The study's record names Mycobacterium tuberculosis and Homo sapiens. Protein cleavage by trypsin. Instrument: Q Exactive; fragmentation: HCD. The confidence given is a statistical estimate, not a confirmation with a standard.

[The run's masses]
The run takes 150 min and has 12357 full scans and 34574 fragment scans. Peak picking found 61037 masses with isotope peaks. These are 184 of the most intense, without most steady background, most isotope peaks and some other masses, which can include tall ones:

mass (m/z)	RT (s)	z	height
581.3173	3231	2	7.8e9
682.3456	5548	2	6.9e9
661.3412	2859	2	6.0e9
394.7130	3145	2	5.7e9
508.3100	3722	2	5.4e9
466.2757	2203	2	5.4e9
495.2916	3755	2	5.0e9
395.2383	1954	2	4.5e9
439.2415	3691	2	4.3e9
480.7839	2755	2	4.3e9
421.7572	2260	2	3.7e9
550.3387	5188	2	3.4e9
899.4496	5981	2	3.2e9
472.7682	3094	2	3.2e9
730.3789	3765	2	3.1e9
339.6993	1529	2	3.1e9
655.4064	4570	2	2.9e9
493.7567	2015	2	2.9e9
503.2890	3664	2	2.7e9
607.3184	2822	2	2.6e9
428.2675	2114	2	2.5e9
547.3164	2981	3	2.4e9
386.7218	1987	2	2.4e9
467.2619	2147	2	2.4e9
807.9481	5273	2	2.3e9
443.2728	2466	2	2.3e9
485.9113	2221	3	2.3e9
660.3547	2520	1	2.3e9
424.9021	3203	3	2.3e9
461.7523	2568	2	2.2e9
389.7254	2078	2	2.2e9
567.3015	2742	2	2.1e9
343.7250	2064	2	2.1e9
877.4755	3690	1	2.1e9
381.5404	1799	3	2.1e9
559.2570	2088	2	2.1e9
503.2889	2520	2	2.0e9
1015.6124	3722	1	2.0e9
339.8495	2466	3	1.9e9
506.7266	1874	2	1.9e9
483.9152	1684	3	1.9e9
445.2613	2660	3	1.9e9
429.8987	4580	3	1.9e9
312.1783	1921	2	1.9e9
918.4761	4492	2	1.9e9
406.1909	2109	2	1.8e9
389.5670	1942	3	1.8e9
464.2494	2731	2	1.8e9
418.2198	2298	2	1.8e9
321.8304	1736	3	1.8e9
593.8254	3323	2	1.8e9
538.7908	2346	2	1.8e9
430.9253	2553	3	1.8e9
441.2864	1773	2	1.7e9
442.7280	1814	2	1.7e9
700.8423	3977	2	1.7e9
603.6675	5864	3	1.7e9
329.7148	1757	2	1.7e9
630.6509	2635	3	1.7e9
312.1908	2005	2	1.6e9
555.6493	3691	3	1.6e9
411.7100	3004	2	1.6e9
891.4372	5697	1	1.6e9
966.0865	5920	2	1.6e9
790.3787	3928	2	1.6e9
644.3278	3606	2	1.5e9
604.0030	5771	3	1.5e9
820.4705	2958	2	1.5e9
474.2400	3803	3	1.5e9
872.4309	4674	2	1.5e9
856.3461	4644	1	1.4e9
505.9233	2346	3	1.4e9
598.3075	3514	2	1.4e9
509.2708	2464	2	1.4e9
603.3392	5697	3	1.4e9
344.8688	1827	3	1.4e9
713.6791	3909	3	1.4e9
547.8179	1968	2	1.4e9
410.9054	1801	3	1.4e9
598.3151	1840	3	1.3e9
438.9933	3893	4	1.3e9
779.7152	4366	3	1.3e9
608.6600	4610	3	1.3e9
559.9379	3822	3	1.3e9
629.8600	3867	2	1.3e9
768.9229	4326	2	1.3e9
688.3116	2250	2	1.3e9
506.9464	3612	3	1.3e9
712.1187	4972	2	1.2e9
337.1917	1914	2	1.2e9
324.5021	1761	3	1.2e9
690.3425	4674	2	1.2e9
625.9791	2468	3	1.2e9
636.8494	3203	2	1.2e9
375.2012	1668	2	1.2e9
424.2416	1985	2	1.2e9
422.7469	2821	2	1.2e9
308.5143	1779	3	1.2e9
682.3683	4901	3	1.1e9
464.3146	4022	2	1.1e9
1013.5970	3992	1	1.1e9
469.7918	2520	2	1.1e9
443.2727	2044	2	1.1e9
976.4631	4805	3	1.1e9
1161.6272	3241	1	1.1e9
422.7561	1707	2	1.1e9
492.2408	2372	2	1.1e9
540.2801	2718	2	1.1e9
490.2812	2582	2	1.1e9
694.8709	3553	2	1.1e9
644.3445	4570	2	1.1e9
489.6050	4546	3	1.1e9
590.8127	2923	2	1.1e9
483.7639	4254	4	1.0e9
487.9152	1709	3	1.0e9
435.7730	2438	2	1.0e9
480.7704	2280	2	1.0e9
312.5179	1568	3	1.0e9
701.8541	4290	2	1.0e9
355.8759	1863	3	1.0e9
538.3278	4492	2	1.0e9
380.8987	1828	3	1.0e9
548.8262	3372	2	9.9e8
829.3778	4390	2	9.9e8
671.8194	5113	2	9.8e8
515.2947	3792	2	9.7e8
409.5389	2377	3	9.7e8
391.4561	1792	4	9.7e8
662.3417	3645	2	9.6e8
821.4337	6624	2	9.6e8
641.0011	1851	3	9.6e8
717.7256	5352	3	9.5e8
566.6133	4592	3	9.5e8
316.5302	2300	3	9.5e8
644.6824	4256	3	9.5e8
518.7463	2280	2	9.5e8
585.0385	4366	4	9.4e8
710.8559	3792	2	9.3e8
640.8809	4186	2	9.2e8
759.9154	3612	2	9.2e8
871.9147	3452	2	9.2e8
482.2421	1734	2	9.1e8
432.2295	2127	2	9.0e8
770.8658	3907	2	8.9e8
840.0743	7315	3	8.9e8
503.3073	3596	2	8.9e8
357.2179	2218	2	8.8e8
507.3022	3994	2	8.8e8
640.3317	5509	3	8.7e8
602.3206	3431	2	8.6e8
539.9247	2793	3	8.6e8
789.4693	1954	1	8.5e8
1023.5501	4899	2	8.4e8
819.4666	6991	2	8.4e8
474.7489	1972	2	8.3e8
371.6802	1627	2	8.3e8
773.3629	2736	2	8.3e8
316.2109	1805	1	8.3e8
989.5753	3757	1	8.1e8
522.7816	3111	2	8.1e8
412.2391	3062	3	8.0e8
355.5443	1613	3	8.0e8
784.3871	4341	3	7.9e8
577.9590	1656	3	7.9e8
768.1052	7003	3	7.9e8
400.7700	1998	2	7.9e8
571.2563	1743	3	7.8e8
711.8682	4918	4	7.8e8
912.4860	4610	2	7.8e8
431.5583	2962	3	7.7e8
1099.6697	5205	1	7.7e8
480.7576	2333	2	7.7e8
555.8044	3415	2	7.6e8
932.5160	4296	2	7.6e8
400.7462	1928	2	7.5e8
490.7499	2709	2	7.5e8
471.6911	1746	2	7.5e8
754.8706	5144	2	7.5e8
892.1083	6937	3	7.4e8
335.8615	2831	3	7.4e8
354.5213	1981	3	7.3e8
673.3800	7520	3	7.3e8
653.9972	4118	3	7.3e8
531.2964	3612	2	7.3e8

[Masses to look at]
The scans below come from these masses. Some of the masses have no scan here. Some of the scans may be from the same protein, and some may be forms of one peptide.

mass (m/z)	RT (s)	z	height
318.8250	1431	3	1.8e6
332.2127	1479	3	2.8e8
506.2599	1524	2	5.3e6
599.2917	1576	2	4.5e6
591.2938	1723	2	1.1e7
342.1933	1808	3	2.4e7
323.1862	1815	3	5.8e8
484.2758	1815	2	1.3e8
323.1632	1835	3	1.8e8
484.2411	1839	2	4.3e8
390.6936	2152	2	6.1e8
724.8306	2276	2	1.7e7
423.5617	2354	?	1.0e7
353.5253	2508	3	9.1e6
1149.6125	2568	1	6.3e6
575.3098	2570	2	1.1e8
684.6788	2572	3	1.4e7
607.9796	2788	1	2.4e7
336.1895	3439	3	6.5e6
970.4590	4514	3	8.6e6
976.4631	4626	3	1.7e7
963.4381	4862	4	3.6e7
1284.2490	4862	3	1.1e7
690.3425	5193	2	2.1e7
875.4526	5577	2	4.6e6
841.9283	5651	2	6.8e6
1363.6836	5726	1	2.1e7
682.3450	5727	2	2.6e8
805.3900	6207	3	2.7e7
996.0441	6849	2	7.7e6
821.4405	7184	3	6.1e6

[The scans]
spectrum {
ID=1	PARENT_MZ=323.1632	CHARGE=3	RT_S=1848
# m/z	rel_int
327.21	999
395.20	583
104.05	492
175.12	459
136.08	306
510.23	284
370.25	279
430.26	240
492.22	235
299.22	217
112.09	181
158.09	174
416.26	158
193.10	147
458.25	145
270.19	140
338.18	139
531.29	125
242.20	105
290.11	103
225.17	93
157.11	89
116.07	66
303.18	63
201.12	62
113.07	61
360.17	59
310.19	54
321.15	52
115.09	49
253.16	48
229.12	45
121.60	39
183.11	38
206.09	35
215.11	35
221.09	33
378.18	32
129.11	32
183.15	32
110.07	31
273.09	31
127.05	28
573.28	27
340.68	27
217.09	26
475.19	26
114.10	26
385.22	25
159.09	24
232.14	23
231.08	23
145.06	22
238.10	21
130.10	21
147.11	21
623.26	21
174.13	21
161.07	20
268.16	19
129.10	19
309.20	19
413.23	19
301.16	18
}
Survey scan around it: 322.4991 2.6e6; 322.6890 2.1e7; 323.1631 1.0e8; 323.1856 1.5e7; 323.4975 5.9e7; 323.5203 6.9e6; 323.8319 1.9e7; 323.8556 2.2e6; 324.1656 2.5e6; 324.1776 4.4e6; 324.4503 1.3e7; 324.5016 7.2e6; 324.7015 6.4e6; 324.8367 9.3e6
Assigned peaks:
175.12: y1
338.18: y2
395.20: y3
510.23: y4
270.19: b2
327.21: b3
458.25: b4
573.28: b5
157.11: y1-H2O
158.09: y1-NH3
321.15: y2-NH3
378.18: y3-NH3
492.22: y4-H2O
623.26: y5-H2O
253.16: b2-NH3
309.20: b3-H2O
310.19: b3-NH3
129.11: a1
242.20: a2
299.22: a3
430.26: a4
193.10: int GY-CO
221.09: int GY
104.05: imm. M
112.09: imm. R-NH3
136.08: imm. Y
Best hit: RLGMDGYR
Conf.: confident, 99%
Protein: Lysozyme C (LYZ, P61626)

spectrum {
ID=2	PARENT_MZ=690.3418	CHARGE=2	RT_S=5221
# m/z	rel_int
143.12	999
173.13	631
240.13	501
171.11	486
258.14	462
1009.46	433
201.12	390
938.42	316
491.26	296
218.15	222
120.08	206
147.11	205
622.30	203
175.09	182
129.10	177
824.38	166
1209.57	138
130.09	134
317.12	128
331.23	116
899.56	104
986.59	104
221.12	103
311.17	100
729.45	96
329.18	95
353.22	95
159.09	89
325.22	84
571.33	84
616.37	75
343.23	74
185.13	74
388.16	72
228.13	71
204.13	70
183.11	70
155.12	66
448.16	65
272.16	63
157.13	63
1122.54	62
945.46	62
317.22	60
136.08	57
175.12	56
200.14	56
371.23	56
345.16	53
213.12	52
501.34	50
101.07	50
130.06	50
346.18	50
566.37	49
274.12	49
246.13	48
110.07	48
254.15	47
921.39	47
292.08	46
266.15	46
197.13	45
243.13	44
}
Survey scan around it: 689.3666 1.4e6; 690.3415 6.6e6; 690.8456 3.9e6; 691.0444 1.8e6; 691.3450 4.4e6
Assigned peaks:
147.11: y1
218.15: y2
331.23: y3
491.26: y4
824.38: y6
938.42: y7
1009.46: y8
1122.54: y9
1209.57: y10
171.11: b2
258.14: b3
371.23: b4
129.10: y1-H2O
130.09: y1-NH3
200.14: y2-H2O
201.12: y2-NH3
921.39: y7-NH3
945.46: y8-CH4SO
240.13: b3-H2O
353.22: b4-H2O
143.12: a2
343.23: a4
157.13: int LA-CO
185.13: int LA
246.13: int C[Carbamidomethyl]L-CO
254.15: int SLA-H2O
272.16: int SLA
274.12: int C[Carbamidomethyl]L
345.16: int C[Carbamidomethyl]LA
448.16: int NWM[Oxidation]
159.09: imm. W
Best hit: GISLANWM[Oxidation]C[Carbamidomethyl]LAK
Conf.: likely, 65%
Also possible: GISLANW[Oxidation]MC[Carbamidomethyl]LAK [unlikely, 35%]
Same sequence; the site is what is uncertain.
Protein: Lysozyme C (LYZ, P61626)

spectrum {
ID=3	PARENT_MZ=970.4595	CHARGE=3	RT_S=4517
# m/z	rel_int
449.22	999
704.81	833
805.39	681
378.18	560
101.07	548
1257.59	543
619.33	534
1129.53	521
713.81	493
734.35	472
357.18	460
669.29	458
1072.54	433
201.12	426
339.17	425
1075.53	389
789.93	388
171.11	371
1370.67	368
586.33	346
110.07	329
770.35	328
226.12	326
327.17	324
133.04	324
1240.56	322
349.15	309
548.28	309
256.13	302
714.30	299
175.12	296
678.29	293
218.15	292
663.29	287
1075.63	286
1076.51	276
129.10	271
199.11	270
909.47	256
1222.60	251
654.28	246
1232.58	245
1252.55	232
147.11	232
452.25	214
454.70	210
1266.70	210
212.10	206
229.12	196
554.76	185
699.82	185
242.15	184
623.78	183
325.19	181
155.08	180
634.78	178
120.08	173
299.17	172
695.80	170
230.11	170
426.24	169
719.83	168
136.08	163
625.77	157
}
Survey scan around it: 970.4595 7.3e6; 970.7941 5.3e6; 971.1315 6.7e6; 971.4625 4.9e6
Assigned peaks:
147.11: y1
218.15: y2
378.18: y3
449.22: y4
548.28: y5
619.33: y6
734.35: y7
805.39: y8
1129.53: y11
1257.59: y12
1370.67: y13
199.11: b2
256.13: b3
327.17: b4
426.24: b5
454.70: b9++
554.76: b11++
634.78: b12++
678.29: b13++
713.81: b14++
770.35: b15++
129.10: y1-H2O
201.12: y2-NH3
1240.56: y12-NH3
625.77: b12-H2O++
669.29: b13-H2O++
704.81: b14-H2O++
171.11: a2
299.17: a4
155.08: int PG
226.12: int PGA
242.15: int LQ
325.19: int PGAV
339.17: int LQD[Dehydrated]
357.18: int ADAV
452.25: int LLQD[Dehydrated]
101.07: imm. Q
110.07: imm. H
133.04: imm. C(cam)
Best hit: TPGAVNAC[Carbamidomethyl]HLSC[Carbamidomethyl]SALLQD[Dehydrated]NIADAVAC[Carbamidomethyl]AK
Conf.: probable, 85%
Also possible: another sequence or form [unlikely, 15%]
Protein: Lysozyme C (LYZ, P61626)

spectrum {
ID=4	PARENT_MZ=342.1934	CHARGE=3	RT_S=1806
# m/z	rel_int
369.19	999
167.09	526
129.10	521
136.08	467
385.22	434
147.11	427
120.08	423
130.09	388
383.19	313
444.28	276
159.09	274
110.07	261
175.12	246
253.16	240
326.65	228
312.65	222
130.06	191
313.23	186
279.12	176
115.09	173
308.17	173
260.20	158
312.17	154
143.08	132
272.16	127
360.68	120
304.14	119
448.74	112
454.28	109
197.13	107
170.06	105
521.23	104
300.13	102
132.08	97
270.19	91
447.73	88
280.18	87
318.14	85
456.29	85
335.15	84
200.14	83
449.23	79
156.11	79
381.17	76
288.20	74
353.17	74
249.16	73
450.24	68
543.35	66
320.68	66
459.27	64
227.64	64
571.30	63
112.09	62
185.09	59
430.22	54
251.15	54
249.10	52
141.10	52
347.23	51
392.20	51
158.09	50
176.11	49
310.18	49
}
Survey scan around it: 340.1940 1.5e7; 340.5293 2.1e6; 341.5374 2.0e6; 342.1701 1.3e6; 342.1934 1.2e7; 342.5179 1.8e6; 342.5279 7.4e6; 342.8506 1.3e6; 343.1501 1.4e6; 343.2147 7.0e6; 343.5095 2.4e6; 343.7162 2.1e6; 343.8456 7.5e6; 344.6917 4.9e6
Assigned peaks:
147.11: y1
260.20: y2
454.28: y3
227.64: y3++
320.68: y4++
270.19: b2
385.22: b3
571.30: b4
383.19: b5++
129.10: y1-H2O
130.09: y1-NH3
312.17: y4-NH3++
447.73: y6-NH3++
253.16: b2-NH3
110.07: imm. H
112.09: imm. R-NH3
159.09: imm. W
Best hit: IRDWH[Carbamidomethyl]LK
Conf.: probable, 90%
Protein: Keratin, type I cytoskeletal 13 (KRT13, P13646) (or a close relative), a common contaminant

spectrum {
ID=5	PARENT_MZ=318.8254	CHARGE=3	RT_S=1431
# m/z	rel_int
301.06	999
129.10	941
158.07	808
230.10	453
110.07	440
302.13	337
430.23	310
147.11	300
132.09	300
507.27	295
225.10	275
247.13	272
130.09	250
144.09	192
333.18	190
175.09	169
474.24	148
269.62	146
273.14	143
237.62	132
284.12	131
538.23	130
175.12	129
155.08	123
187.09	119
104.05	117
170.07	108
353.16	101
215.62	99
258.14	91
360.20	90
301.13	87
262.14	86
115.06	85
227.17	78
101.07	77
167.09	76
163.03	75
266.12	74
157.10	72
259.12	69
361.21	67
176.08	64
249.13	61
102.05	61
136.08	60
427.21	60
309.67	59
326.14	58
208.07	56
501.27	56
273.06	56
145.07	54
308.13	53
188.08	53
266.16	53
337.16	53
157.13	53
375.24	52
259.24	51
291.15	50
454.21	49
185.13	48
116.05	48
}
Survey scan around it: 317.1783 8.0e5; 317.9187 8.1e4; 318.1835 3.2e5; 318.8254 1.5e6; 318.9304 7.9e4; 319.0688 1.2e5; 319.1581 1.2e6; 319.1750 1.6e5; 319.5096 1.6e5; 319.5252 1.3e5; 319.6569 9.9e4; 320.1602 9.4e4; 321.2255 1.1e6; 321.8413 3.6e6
Assigned peaks:
147.11: y1
333.18: y3
167.09: y3++
430.23: y4
215.62: y4++
501.27: y5
427.21: y8++
326.14: b3
454.21: b4
129.10: y1-H2O
130.09: y1-NH3
258.14: y2-H2O
308.13: b3-H2O
101.07: imm. Q
102.05: imm. E
110.07: imm. H
Best hit: TSHQAPGEK
Conf.: confident, 99%
Protein: Zinc-alpha-2-glycoprotein (AZGP1, P25311)

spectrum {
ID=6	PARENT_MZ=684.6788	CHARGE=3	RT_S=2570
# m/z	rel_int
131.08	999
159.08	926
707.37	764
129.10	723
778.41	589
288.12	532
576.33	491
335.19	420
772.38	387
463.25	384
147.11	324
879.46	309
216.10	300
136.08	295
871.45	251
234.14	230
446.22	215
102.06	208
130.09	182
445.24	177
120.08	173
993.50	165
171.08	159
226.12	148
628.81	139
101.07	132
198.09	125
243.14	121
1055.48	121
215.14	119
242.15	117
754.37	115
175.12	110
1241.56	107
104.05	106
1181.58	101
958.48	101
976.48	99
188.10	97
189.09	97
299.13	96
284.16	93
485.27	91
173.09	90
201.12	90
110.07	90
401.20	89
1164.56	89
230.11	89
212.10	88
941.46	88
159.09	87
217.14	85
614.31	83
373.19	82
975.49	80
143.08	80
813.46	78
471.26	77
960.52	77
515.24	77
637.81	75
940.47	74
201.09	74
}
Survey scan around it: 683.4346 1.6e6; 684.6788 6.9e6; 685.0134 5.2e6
Assigned peaks:
147.11: y1
234.14: y2
335.19: y3
463.25: y4
576.33: y5
707.37: y6
778.41: y7
879.46: y8
993.50: y9
1181.58: y11
159.08: b2
288.12: b3
401.20: b4
515.24: b5
772.38: b7
871.45: b8
958.48: b9
637.81: b12++
129.10: y1-H2O
130.09: y1-NH3
445.24: y4-H2O
446.22: y4-NH3
975.49: y9-H2O
1164.56: y11-NH3
754.37: b7-H2O
940.47: b9-H2O
941.46: b9-NH3
628.81: b12-H2O++
131.08: a2
171.08: int ST-H2O
173.09: int TA
188.10: int TN-CO
189.09: int ST
198.09: int TN-H2O
201.09: int AE
212.10: int QT-H2O
216.10: int TN
230.11: int QT
242.15: int IQ
243.14: int NK
373.19: int MIQ
471.26: int NKEV
485.27: int ELNK
101.07: imm. Q
102.06: imm. E
104.05: imm. M
Best hit: SAELNKEVSTNTAMIQTSK
Conf.: confident, 99%
Protein: Keratin, type I cytoskeletal 13 (KRT13, P13646) (or a close relative), a common contaminant

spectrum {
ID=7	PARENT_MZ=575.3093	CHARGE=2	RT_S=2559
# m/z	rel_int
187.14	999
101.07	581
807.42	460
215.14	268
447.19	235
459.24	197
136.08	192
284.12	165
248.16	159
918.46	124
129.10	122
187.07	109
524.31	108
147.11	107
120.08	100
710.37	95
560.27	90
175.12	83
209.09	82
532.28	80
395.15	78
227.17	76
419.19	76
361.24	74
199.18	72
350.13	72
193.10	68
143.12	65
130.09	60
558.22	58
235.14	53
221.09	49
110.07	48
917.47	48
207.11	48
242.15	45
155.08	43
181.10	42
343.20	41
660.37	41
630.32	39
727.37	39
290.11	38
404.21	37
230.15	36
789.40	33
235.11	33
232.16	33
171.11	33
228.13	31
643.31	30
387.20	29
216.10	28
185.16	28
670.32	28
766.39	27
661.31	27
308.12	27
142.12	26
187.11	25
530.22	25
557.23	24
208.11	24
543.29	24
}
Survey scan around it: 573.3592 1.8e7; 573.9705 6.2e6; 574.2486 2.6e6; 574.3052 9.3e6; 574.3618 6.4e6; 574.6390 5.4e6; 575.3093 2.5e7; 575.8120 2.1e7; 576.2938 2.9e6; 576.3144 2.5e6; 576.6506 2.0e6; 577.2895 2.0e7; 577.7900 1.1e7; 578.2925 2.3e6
Assigned peaks:
147.11: y1
248.16: y2
361.24: y3
524.31: y4
710.37: y6
807.42: y7
404.21: y7++
215.14: b2
343.20: b3
129.10: y1-H2O
130.09: y1-NH3
230.15: y2-H2O
789.40: y7-H2O
917.47: y8-H2O
918.46: y8-NH3
459.24: y8-H2O++
187.14: a2
155.08: int PG
187.07: int GE
242.15: int LQ
284.12: int PGE
350.13: int GEY
447.19: int PGEY
560.27: int PGEYI
101.07: imm. Q
136.08: imm. Y
Best hit: TLQPGEYITK
Conf.: confident, 99%
Protein: Pancreatic adenocarcinoma up-regulated factor (ZG16B, Q96DA0)

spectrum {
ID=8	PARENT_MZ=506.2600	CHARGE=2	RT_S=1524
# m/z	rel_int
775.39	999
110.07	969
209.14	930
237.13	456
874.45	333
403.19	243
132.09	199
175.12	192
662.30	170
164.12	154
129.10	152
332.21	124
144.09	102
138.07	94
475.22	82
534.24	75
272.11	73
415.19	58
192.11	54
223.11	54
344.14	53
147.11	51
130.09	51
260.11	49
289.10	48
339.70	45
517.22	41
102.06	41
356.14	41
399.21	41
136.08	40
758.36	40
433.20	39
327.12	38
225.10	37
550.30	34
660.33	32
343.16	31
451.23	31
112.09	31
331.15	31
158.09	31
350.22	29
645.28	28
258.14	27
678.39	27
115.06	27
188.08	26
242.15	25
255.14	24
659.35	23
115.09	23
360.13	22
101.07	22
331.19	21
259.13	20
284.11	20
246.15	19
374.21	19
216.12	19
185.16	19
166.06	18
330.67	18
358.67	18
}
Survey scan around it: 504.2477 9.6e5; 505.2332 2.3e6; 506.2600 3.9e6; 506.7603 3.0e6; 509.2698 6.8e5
Assigned peaks:
175.12: y1
246.15: y2
374.21: y3
534.24: y4
662.30: y5
775.39: y6
874.45: y7
237.13: b2
350.22: b3
158.09: y1-NH3
517.22: y4-NH3
645.28: y5-NH3
758.36: y6-NH3
332.21: b3-H2O
209.14: a2
242.15: int LQ
289.10: int QC[Carbamidomethyl]
360.13: int C[Carbamidomethyl]QA
101.07: imm. Q
110.07: imm. H
112.09: imm. R-NH3
Best hit: HVLQC[Carbamidomethyl]QAR
Conf.: confident, 99%
Protein: Intercellular adhesion molecule 3 (ICAM3, P32942)

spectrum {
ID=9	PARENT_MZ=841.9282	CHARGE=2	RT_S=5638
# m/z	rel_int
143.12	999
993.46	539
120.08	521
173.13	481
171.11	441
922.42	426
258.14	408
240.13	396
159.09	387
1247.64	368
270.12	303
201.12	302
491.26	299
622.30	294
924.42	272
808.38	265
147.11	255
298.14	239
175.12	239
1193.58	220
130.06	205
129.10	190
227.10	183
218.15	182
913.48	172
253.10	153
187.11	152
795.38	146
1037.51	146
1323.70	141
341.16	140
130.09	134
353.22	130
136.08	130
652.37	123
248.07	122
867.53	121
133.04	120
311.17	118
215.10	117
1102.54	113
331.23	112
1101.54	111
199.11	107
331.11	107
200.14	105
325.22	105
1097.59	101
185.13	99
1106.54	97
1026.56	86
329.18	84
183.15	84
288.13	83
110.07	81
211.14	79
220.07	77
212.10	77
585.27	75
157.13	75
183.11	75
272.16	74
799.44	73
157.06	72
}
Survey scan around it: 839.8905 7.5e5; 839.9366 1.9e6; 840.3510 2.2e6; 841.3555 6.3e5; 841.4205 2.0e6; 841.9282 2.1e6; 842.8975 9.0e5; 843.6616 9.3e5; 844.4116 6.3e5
Assigned peaks:
147.11: y1
218.15: y2
331.23: y3
491.26: y4
622.30: y5
808.38: y6
922.42: y7
993.46: y8
1106.54: y9
1193.58: y10
129.10: y1-H2O
130.09: y1-NH3
200.14: y2-H2O
201.12: y2-NH3
240.13: int GIS-H2O
258.14: int GIS
272.16: int SLA
133.04: imm. C(cam)
136.08: imm. Y
159.09: imm. W
Best hit: YRGISLANWMC[Carbamidomethyl]LAK
Conf.: confident, 99%
Protein: Lysozyme C (LYZ, P61626)

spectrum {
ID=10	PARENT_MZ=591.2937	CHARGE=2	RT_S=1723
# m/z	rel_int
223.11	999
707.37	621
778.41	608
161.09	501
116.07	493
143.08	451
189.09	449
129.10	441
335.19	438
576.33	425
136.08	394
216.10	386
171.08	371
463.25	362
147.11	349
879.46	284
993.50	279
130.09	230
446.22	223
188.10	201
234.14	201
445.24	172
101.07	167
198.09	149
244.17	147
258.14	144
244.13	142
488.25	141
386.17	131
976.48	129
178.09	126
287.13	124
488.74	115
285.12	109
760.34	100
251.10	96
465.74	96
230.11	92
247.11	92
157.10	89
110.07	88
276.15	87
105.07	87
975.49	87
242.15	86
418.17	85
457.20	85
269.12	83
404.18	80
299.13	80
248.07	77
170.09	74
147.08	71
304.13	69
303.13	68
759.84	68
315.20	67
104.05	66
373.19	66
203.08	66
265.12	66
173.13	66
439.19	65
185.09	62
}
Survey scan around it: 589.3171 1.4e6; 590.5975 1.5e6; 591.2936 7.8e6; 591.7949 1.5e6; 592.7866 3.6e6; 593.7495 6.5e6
Against scan 6, this peptide measures about 870.44 Da lighter. Shared peaks include that scan's y2, y3, y4, y5, y6, y7, y8 and y9.
Assigned peaks:
147.11: y1
234.14: y2
335.19: y3
463.25: y4
576.33: y5
707.37: y6
778.41: y7
879.46: y8
993.50: y9
189.09: b2
303.13: b3
404.18: b4
129.10: y1-H2O
130.09: y1-NH3
445.24: y4-H2O
446.22: y4-NH3
975.49: y9-H2O
976.48: y9-NH3
488.25: y9-H2O++
488.74: y9-NH3++
171.08: b2-H2O
285.12: b3-H2O
386.17: b4-H2O
457.20: b5-H2O
161.09: a2
188.10: int TN-CO
198.09: int TN-H2O
203.08: int AM
216.10: int TN
230.11: int QT
242.15: int IQ
269.12: int NTA-H2O
287.13: int NTA
304.13: int TAM
373.19: int MIQ
418.17: int NTAM
101.07: imm. Q
104.05: imm. M
Best hit: STNTAMIQTSK
Conf.: confident, 99%
Protein: Keratin, type I cytoskeletal 13 (KRT13, P13646) (or a close relative), a common contaminant

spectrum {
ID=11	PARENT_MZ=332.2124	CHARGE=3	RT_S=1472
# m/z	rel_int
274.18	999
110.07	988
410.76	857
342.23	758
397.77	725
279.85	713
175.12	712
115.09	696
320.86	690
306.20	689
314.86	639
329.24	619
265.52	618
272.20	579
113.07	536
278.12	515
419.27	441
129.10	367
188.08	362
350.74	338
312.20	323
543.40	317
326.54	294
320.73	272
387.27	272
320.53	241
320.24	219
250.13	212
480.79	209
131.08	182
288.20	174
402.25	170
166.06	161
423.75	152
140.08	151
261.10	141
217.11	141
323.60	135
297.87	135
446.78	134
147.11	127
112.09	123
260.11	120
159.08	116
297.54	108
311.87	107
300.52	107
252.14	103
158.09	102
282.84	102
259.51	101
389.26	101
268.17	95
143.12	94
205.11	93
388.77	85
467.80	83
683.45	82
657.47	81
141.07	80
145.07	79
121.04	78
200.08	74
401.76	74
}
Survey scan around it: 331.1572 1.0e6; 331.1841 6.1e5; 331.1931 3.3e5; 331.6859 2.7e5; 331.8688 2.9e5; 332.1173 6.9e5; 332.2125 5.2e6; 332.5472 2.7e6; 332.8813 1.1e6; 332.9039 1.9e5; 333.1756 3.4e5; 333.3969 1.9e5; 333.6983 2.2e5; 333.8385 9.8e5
Assigned peaks: -
Best hit: not identified

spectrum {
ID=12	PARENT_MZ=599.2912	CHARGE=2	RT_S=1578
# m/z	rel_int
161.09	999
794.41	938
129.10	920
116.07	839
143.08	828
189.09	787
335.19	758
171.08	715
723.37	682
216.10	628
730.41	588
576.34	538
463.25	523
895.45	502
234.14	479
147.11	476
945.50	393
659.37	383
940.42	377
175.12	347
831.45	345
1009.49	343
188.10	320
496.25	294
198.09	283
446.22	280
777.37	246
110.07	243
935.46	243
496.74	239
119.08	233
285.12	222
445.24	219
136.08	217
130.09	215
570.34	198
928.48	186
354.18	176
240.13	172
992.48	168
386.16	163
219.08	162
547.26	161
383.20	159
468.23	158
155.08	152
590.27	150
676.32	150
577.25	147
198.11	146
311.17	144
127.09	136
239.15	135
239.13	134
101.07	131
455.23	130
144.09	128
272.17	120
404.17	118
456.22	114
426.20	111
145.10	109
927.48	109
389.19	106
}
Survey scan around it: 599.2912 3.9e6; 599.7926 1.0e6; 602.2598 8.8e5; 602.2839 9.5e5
Against scan 10, the neutral mass is about 16.00 Da heavier. Recurring here: scan 10's b2, b4, y1, y2, y3, y4 and y5. Shifted by that mass: scan 10's y6 to 723.37, y7 to 794.41, y8 to 895.45, y9 to 1009.49.
Assigned peaks:
147.11: y1
234.14: y2
335.19: y3
463.25: y4
576.34: y5
723.37: y6
794.41: y7
895.45: y8
1009.49: y9
189.09: b2
404.17: b4
129.10: y1-H2O
130.09: y1-NH3
445.24: y4-H2O
446.22: y4-NH3
659.37: y6-CH4SO
730.41: y7-CH4SO
831.45: y8-CH4SO
945.50: y9-CH4SO
992.48: y9-NH3
496.25: y9-H2O++
496.74: y9-NH3++
547.26: y10-NH3++
171.08: b2-H2O
285.12: b3-H2O
386.16: b4-H2O
161.09: a2
188.10: int TN-CO
198.09: int TN-H2O
216.10: int TN
219.08: int AM[Oxidation]
389.19: int M[Oxidation]IQ
101.07: imm. Q
Best hit: STNTAM[Oxidation]IQTSK
Conf.: confident, 99%
Protein: Keratin, type I cytoskeletal 13 (KRT13, P13646) (or a close relative), a common contaminant

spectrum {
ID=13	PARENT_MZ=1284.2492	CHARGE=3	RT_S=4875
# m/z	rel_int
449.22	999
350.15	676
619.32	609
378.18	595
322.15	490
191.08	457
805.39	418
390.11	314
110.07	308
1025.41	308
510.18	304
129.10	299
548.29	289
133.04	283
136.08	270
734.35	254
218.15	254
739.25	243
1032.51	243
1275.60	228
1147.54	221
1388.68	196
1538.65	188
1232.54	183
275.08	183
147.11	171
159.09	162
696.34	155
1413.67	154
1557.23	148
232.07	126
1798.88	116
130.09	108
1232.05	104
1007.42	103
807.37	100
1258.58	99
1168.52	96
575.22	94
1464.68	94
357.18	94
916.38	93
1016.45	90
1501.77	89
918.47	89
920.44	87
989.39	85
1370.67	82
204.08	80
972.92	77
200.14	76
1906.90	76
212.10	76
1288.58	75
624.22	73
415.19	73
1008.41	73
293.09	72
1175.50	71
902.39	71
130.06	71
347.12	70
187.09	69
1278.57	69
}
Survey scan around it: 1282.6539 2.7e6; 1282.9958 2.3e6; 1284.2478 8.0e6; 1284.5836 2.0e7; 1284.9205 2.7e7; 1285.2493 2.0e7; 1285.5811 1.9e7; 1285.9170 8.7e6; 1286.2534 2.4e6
Compared with scan 3, this peptide measures about 941.37 Da heavier. Shared peaks include that scan's y1, y2, y3, y4, y5, y6, y7 and y8.
Assigned peaks:
147.11: y1
218.15: y2
378.18: y3
449.22: y4
548.29: y5
619.32: y6
734.35: y7
805.39: y8
918.47: y9
1032.51: y10
1147.54: y11
1275.60: y12
1388.68: y13
1501.77: y14
1906.90: y18
1413.67: y27++
350.15: b2
510.18: b3
624.22: b4
739.25: b5
1025.41: b8
916.38: b16++
972.92: b17++
1016.45: b18++
1175.50: b21++
1232.05: b22++
1288.58: b23++
129.10: y1-H2O
130.09: y1-NH3
200.14: y2-H2O
1258.58: y12-NH3
1370.67: y13-H2O
322.15: a2
1278.57: parent-NH3+++
204.08: int AC[Carbamidomethyl]-CO
232.07: int AC[Carbamidomethyl]
275.08: int C[Carbamidomethyl]N
347.12: int WC[Carbamidomethyl]
357.18: int LQD
390.11: int C[Carbamidomethyl]ND
415.19: int NDGK
110.07: imm. H
133.04: imm. C(cam)
136.08: imm. Y
159.09: imm. W
Best hit: YWC[Carbamidomethyl]NDGKTPGAVNAC[Carbamidomethyl]HLSC[Carbamidomethyl]SALLQDNIADAVAC[Carbamidomethyl]AK
Conf.: confident, 99%
Protein: Lysozyme C (LYZ, P61626)

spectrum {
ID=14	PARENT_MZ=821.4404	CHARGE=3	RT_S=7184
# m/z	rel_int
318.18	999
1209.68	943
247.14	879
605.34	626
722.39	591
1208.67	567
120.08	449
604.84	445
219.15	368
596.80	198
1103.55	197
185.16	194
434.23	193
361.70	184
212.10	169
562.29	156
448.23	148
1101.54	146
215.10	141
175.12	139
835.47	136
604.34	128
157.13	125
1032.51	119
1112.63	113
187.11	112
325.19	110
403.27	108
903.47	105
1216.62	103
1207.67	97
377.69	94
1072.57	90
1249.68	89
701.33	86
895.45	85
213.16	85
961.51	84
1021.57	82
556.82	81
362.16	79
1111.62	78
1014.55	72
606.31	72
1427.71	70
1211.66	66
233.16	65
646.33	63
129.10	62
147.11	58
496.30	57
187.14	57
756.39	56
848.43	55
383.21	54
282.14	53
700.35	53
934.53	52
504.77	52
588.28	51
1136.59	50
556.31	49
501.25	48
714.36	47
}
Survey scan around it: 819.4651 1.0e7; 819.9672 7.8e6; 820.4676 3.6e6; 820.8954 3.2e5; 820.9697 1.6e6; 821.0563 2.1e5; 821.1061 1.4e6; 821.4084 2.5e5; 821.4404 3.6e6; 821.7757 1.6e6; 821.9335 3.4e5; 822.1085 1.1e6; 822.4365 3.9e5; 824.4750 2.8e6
Assigned peaks:
175.12: y1
1014.55: y18-H2O++
895.45: b18-NH3++
Best hit: GGLSVAVPGEIRGYELAHQRHGR as its M+3 isotope
Conf.: unlikely, 30%
Also possible: another sequence or form [likely, 70%]

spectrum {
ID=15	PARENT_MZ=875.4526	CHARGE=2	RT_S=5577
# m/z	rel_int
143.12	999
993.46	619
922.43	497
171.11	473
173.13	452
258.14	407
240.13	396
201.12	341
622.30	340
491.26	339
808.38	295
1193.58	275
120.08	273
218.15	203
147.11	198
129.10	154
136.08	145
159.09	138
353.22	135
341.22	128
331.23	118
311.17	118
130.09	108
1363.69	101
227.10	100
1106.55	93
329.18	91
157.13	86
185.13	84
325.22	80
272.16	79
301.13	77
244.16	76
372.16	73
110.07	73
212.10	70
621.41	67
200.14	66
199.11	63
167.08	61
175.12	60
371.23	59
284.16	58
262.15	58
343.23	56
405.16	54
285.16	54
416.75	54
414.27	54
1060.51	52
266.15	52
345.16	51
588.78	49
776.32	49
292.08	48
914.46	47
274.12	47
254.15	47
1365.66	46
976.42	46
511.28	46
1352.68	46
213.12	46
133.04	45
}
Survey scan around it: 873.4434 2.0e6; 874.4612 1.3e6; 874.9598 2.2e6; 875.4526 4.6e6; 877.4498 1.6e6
Assigned peaks:
175.12: y1
262.15: y2
171.11: b2
258.14: b3
371.23: b4
240.13: b3-H2O
353.22: b4-H2O
143.12: a2
343.23: a4
254.15: int SIA-H2O
272.16: int SIA
329.18: int GSIA
133.04: imm. C(cam)
Best hit: LGSIARASC[Carbamidomethyl]AASLASASR as its M+1 isotope
Conf.: likely, 70%
Also possible: another sequence or form [unlikely, 30%]
Protein: Uncharacterized protein (ERS007661_04050, A0A655FYW8, Mycobacterium tuberculosis), if the peptide is right

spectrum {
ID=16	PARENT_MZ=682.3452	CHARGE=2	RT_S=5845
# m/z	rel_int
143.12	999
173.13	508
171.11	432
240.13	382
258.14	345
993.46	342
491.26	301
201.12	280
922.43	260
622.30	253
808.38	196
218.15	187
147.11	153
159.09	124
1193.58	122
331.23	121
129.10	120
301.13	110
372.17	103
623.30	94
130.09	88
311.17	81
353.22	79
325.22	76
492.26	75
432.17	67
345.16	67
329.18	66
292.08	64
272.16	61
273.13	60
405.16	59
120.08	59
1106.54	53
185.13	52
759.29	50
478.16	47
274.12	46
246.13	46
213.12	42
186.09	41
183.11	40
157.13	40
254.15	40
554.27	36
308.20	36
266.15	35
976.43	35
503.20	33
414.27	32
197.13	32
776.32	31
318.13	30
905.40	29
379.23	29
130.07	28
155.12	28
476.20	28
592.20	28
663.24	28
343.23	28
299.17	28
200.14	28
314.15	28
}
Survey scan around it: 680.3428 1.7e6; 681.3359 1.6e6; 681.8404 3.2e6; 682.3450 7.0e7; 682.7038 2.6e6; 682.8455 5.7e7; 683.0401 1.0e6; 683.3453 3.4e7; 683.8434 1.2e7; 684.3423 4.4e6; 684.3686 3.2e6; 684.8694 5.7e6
Compared with scan 9, the neutral mass is about 319.17 Da lighter. Recurring here: scan 9's y3, y4, y5, y6, y7, y8, y9 and y10.
Assigned peaks:
147.11: y1
218.15: y2
331.23: y3
491.26: y4
622.30: y5
808.38: y6
922.43: y7
993.46: y8
1106.54: y9
1193.58: y10
171.11: b2
258.14: b3
129.10: y1-H2O
130.09: y1-NH3
200.14: y2-H2O
201.12: y2-NH3
905.40: y7-NH3
976.43: y8-NH3
240.13: b3-H2O
353.22: b4-H2O
143.12: a2
157.13: int LA-CO
185.13: int LA
186.09: int AN
246.13: int C[Carbamidomethyl]L-CO
254.15: int SLA-H2O
272.16: int SLA
273.13: int NW-CO
274.12: int C[Carbamidomethyl]L
292.08: int MC[Carbamidomethyl]
299.17: int LAN
301.13: int NW
318.13: int WM
345.16: int C[Carbamidomethyl]LA
372.17: int ANW
405.16: int MC[Carbamidomethyl]L
432.17: int NWM
476.20: int MC[Carbamidomethyl]LA
478.16: int WMC[Carbamidomethyl]
503.20: int ANWM
592.20: int NWMC[Carbamidomethyl]
159.09: imm. W
Best hit: GISLANWMC[Carbamidomethyl]LAK
Conf.: confident, 99%
Protein: Lysozyme C (LYZ, P61626)

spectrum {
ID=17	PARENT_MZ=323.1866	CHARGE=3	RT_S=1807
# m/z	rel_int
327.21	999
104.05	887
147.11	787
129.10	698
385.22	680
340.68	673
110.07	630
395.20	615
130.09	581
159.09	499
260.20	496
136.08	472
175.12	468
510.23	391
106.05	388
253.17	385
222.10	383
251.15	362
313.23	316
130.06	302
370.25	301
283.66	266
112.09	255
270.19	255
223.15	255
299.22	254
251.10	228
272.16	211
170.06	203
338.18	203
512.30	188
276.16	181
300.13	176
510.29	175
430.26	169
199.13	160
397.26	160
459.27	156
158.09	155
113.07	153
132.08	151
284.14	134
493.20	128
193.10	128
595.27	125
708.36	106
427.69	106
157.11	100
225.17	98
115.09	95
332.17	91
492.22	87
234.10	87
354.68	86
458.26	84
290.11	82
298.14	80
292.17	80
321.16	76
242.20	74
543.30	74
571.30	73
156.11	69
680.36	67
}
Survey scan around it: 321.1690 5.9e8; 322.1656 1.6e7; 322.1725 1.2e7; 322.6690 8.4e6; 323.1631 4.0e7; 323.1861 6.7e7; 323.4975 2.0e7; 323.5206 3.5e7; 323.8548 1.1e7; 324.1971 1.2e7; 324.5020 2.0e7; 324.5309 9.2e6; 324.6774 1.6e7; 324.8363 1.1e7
Relative to scan 4, the neutral mass is about 57.02 Da lighter. Recurring here: scan 4's b2, b3, b4, y1 and y2. Moved by the same mass, divided by the ion's charge: that scan's b5++ to 354.68, y3 to 397.26, y3++ to 199.13, y4++ to 292.17.
Assigned peaks:
147.11: y1
260.20: y2
397.26: y3
199.13: y3++
292.17: y4++
270.19: b2
385.22: b3
571.30: b4
708.36: b5
354.68: b5++
129.10: y1-H2O
130.09: y1-NH3
283.66: y4-NH3++
253.17: b2-NH3
242.20: a2
543.30: a4
680.36: a5
595.27: int RDWH
110.07: imm. H
112.09: imm. R-NH3
159.09: imm. W
Best hit: IRDWHLK
Conf.: probable, 95%
Protein: Keratin, type I cytoskeletal 13 (KRT13, P13646) (or a close relative), a common contaminant

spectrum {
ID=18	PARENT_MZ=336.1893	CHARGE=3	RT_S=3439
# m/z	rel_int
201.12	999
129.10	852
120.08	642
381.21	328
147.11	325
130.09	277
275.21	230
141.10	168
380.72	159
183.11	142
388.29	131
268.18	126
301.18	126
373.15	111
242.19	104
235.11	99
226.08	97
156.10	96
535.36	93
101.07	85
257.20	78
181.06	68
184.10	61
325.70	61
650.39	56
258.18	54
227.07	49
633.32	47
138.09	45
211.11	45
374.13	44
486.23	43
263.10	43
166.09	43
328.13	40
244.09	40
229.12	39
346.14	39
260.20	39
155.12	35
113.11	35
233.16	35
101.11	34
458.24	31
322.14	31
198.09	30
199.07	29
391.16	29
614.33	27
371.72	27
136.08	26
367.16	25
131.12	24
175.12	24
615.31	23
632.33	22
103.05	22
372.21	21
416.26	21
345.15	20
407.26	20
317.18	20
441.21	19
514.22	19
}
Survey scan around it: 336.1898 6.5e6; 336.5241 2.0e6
Assigned peaks:
147.11: y1
650.39: y5
325.70: y5++
229.12: b2
633.32: b5
129.10: y1-H2O
130.09: y1-NH3
317.18: y5-NH3++
381.21: y6-NH3++
211.11: b2-H2O
615.31: b5-H2O
201.12: a2
101.07: imm. Q
101.11: imm. K
136.08: imm. Y
Best hit: EVQYLLNK
Conf.: possible, 50%
Also possible: another sequence or form [possible, 50%]
Protein: Hypoxia up-regulated protein 1 (HYOU1, Q9Y4L1), if the peptide is right

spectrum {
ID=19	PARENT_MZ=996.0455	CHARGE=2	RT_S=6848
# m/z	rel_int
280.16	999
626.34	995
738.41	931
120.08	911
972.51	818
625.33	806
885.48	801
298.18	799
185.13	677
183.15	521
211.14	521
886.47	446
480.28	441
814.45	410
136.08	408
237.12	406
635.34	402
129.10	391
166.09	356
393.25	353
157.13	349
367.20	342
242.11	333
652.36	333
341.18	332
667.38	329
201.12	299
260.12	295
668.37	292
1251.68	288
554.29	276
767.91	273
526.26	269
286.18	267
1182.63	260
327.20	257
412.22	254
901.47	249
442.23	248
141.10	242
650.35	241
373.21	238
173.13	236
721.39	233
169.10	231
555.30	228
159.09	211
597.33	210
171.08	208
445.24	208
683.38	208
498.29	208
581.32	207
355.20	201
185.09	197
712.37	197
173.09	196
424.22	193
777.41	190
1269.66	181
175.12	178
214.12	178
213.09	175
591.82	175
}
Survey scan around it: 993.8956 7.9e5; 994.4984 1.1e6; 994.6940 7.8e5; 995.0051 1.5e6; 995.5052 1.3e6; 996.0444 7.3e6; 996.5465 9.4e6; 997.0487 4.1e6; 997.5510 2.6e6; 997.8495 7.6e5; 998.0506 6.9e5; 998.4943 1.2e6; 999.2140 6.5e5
Assigned peaks:
166.09: y1
237.12: y2
169.10: b2
412.22: b4
526.26: b5
625.33: b6
738.41: b7
885.48: b8
972.51: b9
591.82: b11++
635.34: b12++
721.39: b7-NH3
1251.68: b12-H2O
626.34: b12-H2O++
683.38: b13-NH3++
777.41: b15-NH3++
141.10: a2
242.11: int STA-H2O
260.12: int STA
280.16: int SPL-H2O
286.18: int TAL
298.18: int SPL
327.20: int NVI
341.18: int PDK
373.21: int ISTA
445.24: int IFSP
498.29: int PLSIS
120.08: imm. F
Best hit: APDKNVIFSPLSISTALAF
Conf.: confident, 99%
Protein: Alpha-1-antichymotrypsin (SERPINA3, P01011)

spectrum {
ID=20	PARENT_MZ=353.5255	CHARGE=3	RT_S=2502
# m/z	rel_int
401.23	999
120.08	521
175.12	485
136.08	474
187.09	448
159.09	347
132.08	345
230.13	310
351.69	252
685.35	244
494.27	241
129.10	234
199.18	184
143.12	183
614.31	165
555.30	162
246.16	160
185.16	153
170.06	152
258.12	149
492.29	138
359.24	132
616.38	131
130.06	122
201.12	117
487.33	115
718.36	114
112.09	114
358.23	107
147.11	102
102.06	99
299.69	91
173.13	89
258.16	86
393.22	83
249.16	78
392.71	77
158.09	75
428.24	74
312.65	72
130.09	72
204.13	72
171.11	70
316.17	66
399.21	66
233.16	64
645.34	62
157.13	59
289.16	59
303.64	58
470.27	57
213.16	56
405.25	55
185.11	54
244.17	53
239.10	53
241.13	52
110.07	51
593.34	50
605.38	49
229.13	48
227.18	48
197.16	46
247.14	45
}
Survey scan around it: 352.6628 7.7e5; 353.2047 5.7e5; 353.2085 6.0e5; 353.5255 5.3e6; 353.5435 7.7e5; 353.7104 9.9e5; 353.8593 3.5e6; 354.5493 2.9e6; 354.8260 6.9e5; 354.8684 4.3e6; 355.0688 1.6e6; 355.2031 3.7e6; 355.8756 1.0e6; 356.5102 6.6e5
Assigned peaks:
175.12: y1
289.16: y2
316.17: y4++
351.69: y5++
401.23: y6++
494.27: y7++
258.12: b2
158.09: y1-NH3
428.24: y3-NH3
685.35: y5-NH3
392.71: y6-NH3++
230.13: a2
112.09: imm. R-NH3
159.09: imm. W
Best hit: AWVAWRNR
Conf.: confident, 99%
Protein: Lysozyme C (LYZ, P61626)

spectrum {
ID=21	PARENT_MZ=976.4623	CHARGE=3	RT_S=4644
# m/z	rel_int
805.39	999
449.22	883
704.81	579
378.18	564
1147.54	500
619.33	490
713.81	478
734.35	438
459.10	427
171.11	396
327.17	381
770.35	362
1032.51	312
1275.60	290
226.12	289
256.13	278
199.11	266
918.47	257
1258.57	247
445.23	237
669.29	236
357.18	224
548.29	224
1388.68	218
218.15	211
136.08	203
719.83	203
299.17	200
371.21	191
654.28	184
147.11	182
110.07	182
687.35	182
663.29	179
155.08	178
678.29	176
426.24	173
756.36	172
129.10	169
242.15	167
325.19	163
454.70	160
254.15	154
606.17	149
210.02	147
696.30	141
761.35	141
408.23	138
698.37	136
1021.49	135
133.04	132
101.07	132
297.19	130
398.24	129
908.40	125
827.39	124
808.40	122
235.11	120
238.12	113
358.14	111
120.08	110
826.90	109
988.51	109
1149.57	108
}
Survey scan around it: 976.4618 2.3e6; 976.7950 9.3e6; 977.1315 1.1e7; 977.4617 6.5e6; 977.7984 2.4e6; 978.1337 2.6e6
Relative to scan 3, this peptide measures about 18.01 Da heavier. Recurring here: scan 3's y1, y2, y3, y4, y5, y6, y7 and y8. Shifted by that mass: scan 3's y11 to 1147.54, y12 to 1275.60, y13 to 1388.68.
Assigned peaks:
147.11: y1
218.15: y2
378.18: y3
449.22: y4
548.29: y5
619.33: y6
734.35: y7
805.39: y8
918.47: y9
1032.51: y10
1147.54: y11
1275.60: y12
1388.68: y13
199.11: b2
256.13: b3
327.17: b4
908.40: b9
454.70: b9++
1021.49: b10
678.29: b13++
713.81: b14++
770.35: b15++
826.90: b16++
129.10: y1-H2O
1258.57: y12-NH3
238.12: b3-H2O
408.23: b5-H2O
669.29: b13-H2O++
704.81: b14-H2O++
761.35: b15-H2O++
171.11: a2
299.17: a4
155.08: int PG
226.12: int PGA
242.15: int LQ
325.19: int PGAV
357.18: int LQD
358.14: int QDN
101.07: imm. Q
110.07: imm. H
133.04: imm. C(cam)
827.39: b16++ isotope
Best hit: TPGAVNAC[Carbamidomethyl]HLSC[Carbamidomethyl]SALLQDNIADAVAC[Carbamidomethyl]AK
Conf.: confident, 99%
Protein: Lysozyme C (LYZ, P61626)

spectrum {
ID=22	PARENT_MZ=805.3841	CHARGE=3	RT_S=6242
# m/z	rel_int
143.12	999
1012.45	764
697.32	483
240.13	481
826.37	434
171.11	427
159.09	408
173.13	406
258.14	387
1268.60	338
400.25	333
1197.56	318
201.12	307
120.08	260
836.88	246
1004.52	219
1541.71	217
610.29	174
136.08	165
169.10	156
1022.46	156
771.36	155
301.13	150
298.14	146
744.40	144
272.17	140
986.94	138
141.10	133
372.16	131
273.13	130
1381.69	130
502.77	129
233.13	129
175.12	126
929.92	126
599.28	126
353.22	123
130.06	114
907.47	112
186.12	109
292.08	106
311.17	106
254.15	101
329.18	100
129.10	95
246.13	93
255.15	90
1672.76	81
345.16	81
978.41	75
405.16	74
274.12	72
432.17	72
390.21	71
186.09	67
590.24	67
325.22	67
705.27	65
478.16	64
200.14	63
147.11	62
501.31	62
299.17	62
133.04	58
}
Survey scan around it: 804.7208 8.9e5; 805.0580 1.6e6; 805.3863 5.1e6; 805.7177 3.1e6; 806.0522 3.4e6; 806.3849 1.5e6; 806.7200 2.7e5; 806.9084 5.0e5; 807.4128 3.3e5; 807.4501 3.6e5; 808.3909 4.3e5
Against scan 16, this peptide measures about 1050.45 Da heavier. Recurring here: that scan's b2 and b3. Moved by the same mass: scan 16's y1 to 1197.56 (y9 here), y2 to 1268.60 (y10 here), y3 to 1381.69 (y11 here), y4 to 1541.71 (y12 here), y5 to 1672.76 (y13 here).
Assigned peaks:
175.12: y1
390.21: y3
610.29: y5
697.32: y6
826.37: y7
1012.45: y8
1197.56: y9
599.28: y9++
1268.60: y10
1381.69: y11
1541.71: y12
771.36: y12++
1672.76: y13
836.88: y13++
929.92: y14++
986.94: y15++
1022.46: y16++
171.11: b2
258.14: b3
240.13: b3-H2O
353.22: b4-H2O
143.12: a2
173.13: int IS-CO
186.09: int AN
201.12: int IS
273.13: int NW-CO
292.08: int MC[Carbamidomethyl]
299.17: int LAN
301.13: int NW
345.16: int C[Carbamidomethyl]LA
372.16: int ANW
405.16: int MC[Carbamidomethyl]L
432.17: int NWM
478.16: int WMC[Carbamidomethyl]
133.04: imm. C(cam)
136.08: imm. Y
159.09: imm. W
Best hit: GISLANWMC[Carbamidomethyl]LAK[Carbamidomethyl]WESGYNTR
Conf.: probable, 90%
Protein: Lysozyme C (LYZ, P61626)

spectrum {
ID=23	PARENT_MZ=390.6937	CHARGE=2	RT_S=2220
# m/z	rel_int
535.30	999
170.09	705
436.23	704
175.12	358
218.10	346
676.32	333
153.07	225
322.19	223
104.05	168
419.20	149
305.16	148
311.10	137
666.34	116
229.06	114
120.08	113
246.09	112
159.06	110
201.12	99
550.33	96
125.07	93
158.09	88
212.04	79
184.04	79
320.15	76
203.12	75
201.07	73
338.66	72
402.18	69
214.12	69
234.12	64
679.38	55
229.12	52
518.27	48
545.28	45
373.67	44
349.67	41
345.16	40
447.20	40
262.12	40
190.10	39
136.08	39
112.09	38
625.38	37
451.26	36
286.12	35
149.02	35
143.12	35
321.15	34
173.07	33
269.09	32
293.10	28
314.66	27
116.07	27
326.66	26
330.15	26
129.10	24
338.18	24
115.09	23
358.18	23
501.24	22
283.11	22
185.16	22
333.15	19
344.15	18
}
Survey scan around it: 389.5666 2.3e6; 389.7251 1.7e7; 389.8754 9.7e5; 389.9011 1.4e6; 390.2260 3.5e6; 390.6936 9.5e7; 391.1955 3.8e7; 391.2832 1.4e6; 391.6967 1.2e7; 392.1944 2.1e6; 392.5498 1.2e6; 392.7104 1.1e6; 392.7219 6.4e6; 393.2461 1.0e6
Assigned peaks: -
Best hit: no confident match

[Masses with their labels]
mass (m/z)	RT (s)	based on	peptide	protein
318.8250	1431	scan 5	TSHQAPGEK	AZGP1
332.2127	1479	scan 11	unlabelled	-
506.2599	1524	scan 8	HVLQC[Carbamidomethyl]QAR	ICAM3
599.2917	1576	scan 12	STNTAM[Oxidation]IQTSK	KRT13 (or a close relative), a contaminant
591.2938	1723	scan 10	STNTAMIQTSK	KRT13 (or a close relative), a contaminant
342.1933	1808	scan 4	IRDWH[Carbamidomethyl]LK	KRT13 (or a close relative), a contaminant
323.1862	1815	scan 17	IRDWHLK	KRT13 (or a close relative), a contaminant
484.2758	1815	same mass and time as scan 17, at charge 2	IRDWHLK	KRT13 (or a close relative), a contaminant
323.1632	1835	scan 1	RLGMDGYR	LYZ
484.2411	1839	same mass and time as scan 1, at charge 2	RLGMDGYR	LYZ
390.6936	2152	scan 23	unlabelled	-
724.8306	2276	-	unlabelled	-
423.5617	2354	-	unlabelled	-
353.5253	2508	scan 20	AWVAWRNR	LYZ
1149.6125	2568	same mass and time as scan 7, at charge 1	TLQPGEYITK	ZG16B
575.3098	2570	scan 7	TLQPGEYITK	ZG16B
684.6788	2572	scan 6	SAELNKEVSTNTAMIQTSK	KRT13 (or a close relative), a contaminant
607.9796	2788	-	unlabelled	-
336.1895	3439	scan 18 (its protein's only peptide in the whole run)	EVQYLLNK (uncertain)	HYOU1, if the peptide is right (rests on one peptide)
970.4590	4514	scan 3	TPGAVNAC[Carbamidomethyl]HLSC[Carbamidomethyl]SALLQD[Dehydrated]NIADAVAC[Carbamidomethyl]AK	LYZ
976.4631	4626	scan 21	TPGAVNAC[Carbamidomethyl]HLSC[Carbamidomethyl]SALLQDNIADAVAC[Carbamidomethyl]AK	LYZ
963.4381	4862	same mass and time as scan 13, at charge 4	YWC[Carbamidomethyl]NDGKTPGAVNAC[Carbamidomethyl]HLSC[Carbamidomethyl]SALLQDNIADAVAC[Carbamidomethyl]AK	LYZ
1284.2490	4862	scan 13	YWC[Carbamidomethyl]NDGKTPGAVNAC[Carbamidomethyl]HLSC[Carbamidomethyl]SALLQDNIADAVAC[Carbamidomethyl]AK	LYZ
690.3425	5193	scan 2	GISLANWM[Oxidation]C[Carbamidomethyl]LAK (site uncertain)	LYZ
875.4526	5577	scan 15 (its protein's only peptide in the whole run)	LGSIARASC[Carbamidomethyl]AASLASASR as its M+1 isotope (uncertain)	Uncharacterized protein (A0A655FYW8), if the peptide is right (rests on one peptide)
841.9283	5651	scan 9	YRGISLANWMC[Carbamidomethyl]LAK	LYZ
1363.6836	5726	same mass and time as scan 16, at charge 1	GISLANWMC[Carbamidomethyl]LAK	LYZ
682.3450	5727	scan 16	GISLANWMC[Carbamidomethyl]LAK	LYZ
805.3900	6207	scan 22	GISLANWMC[Carbamidomethyl]LAK[Carbamidomethyl]WESGYNTR	LYZ
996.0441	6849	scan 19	APDKNVIFSPLSISTALAF	SERPINA3
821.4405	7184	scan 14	GGLSVAVPGEIRGYELAHQRHGR as its M+3 isotope (only a guess)	-

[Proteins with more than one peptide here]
- Scans 1, 2, 3, 9, 13, 16, 20, 21 and 22: 7 peptides of Lysozyme C (LYZ, P61626). These scans cover residues 32-59, 81-115 and 126-133 of its 148 residues.
- Scans 4, 6, 10, 12 and 17: 3 peptides of Keratin, type I cytoskeletal 13 (KRT13, P13646), a common contaminant. These scans cover residues 136-142 and 300-318 of its 458 residues.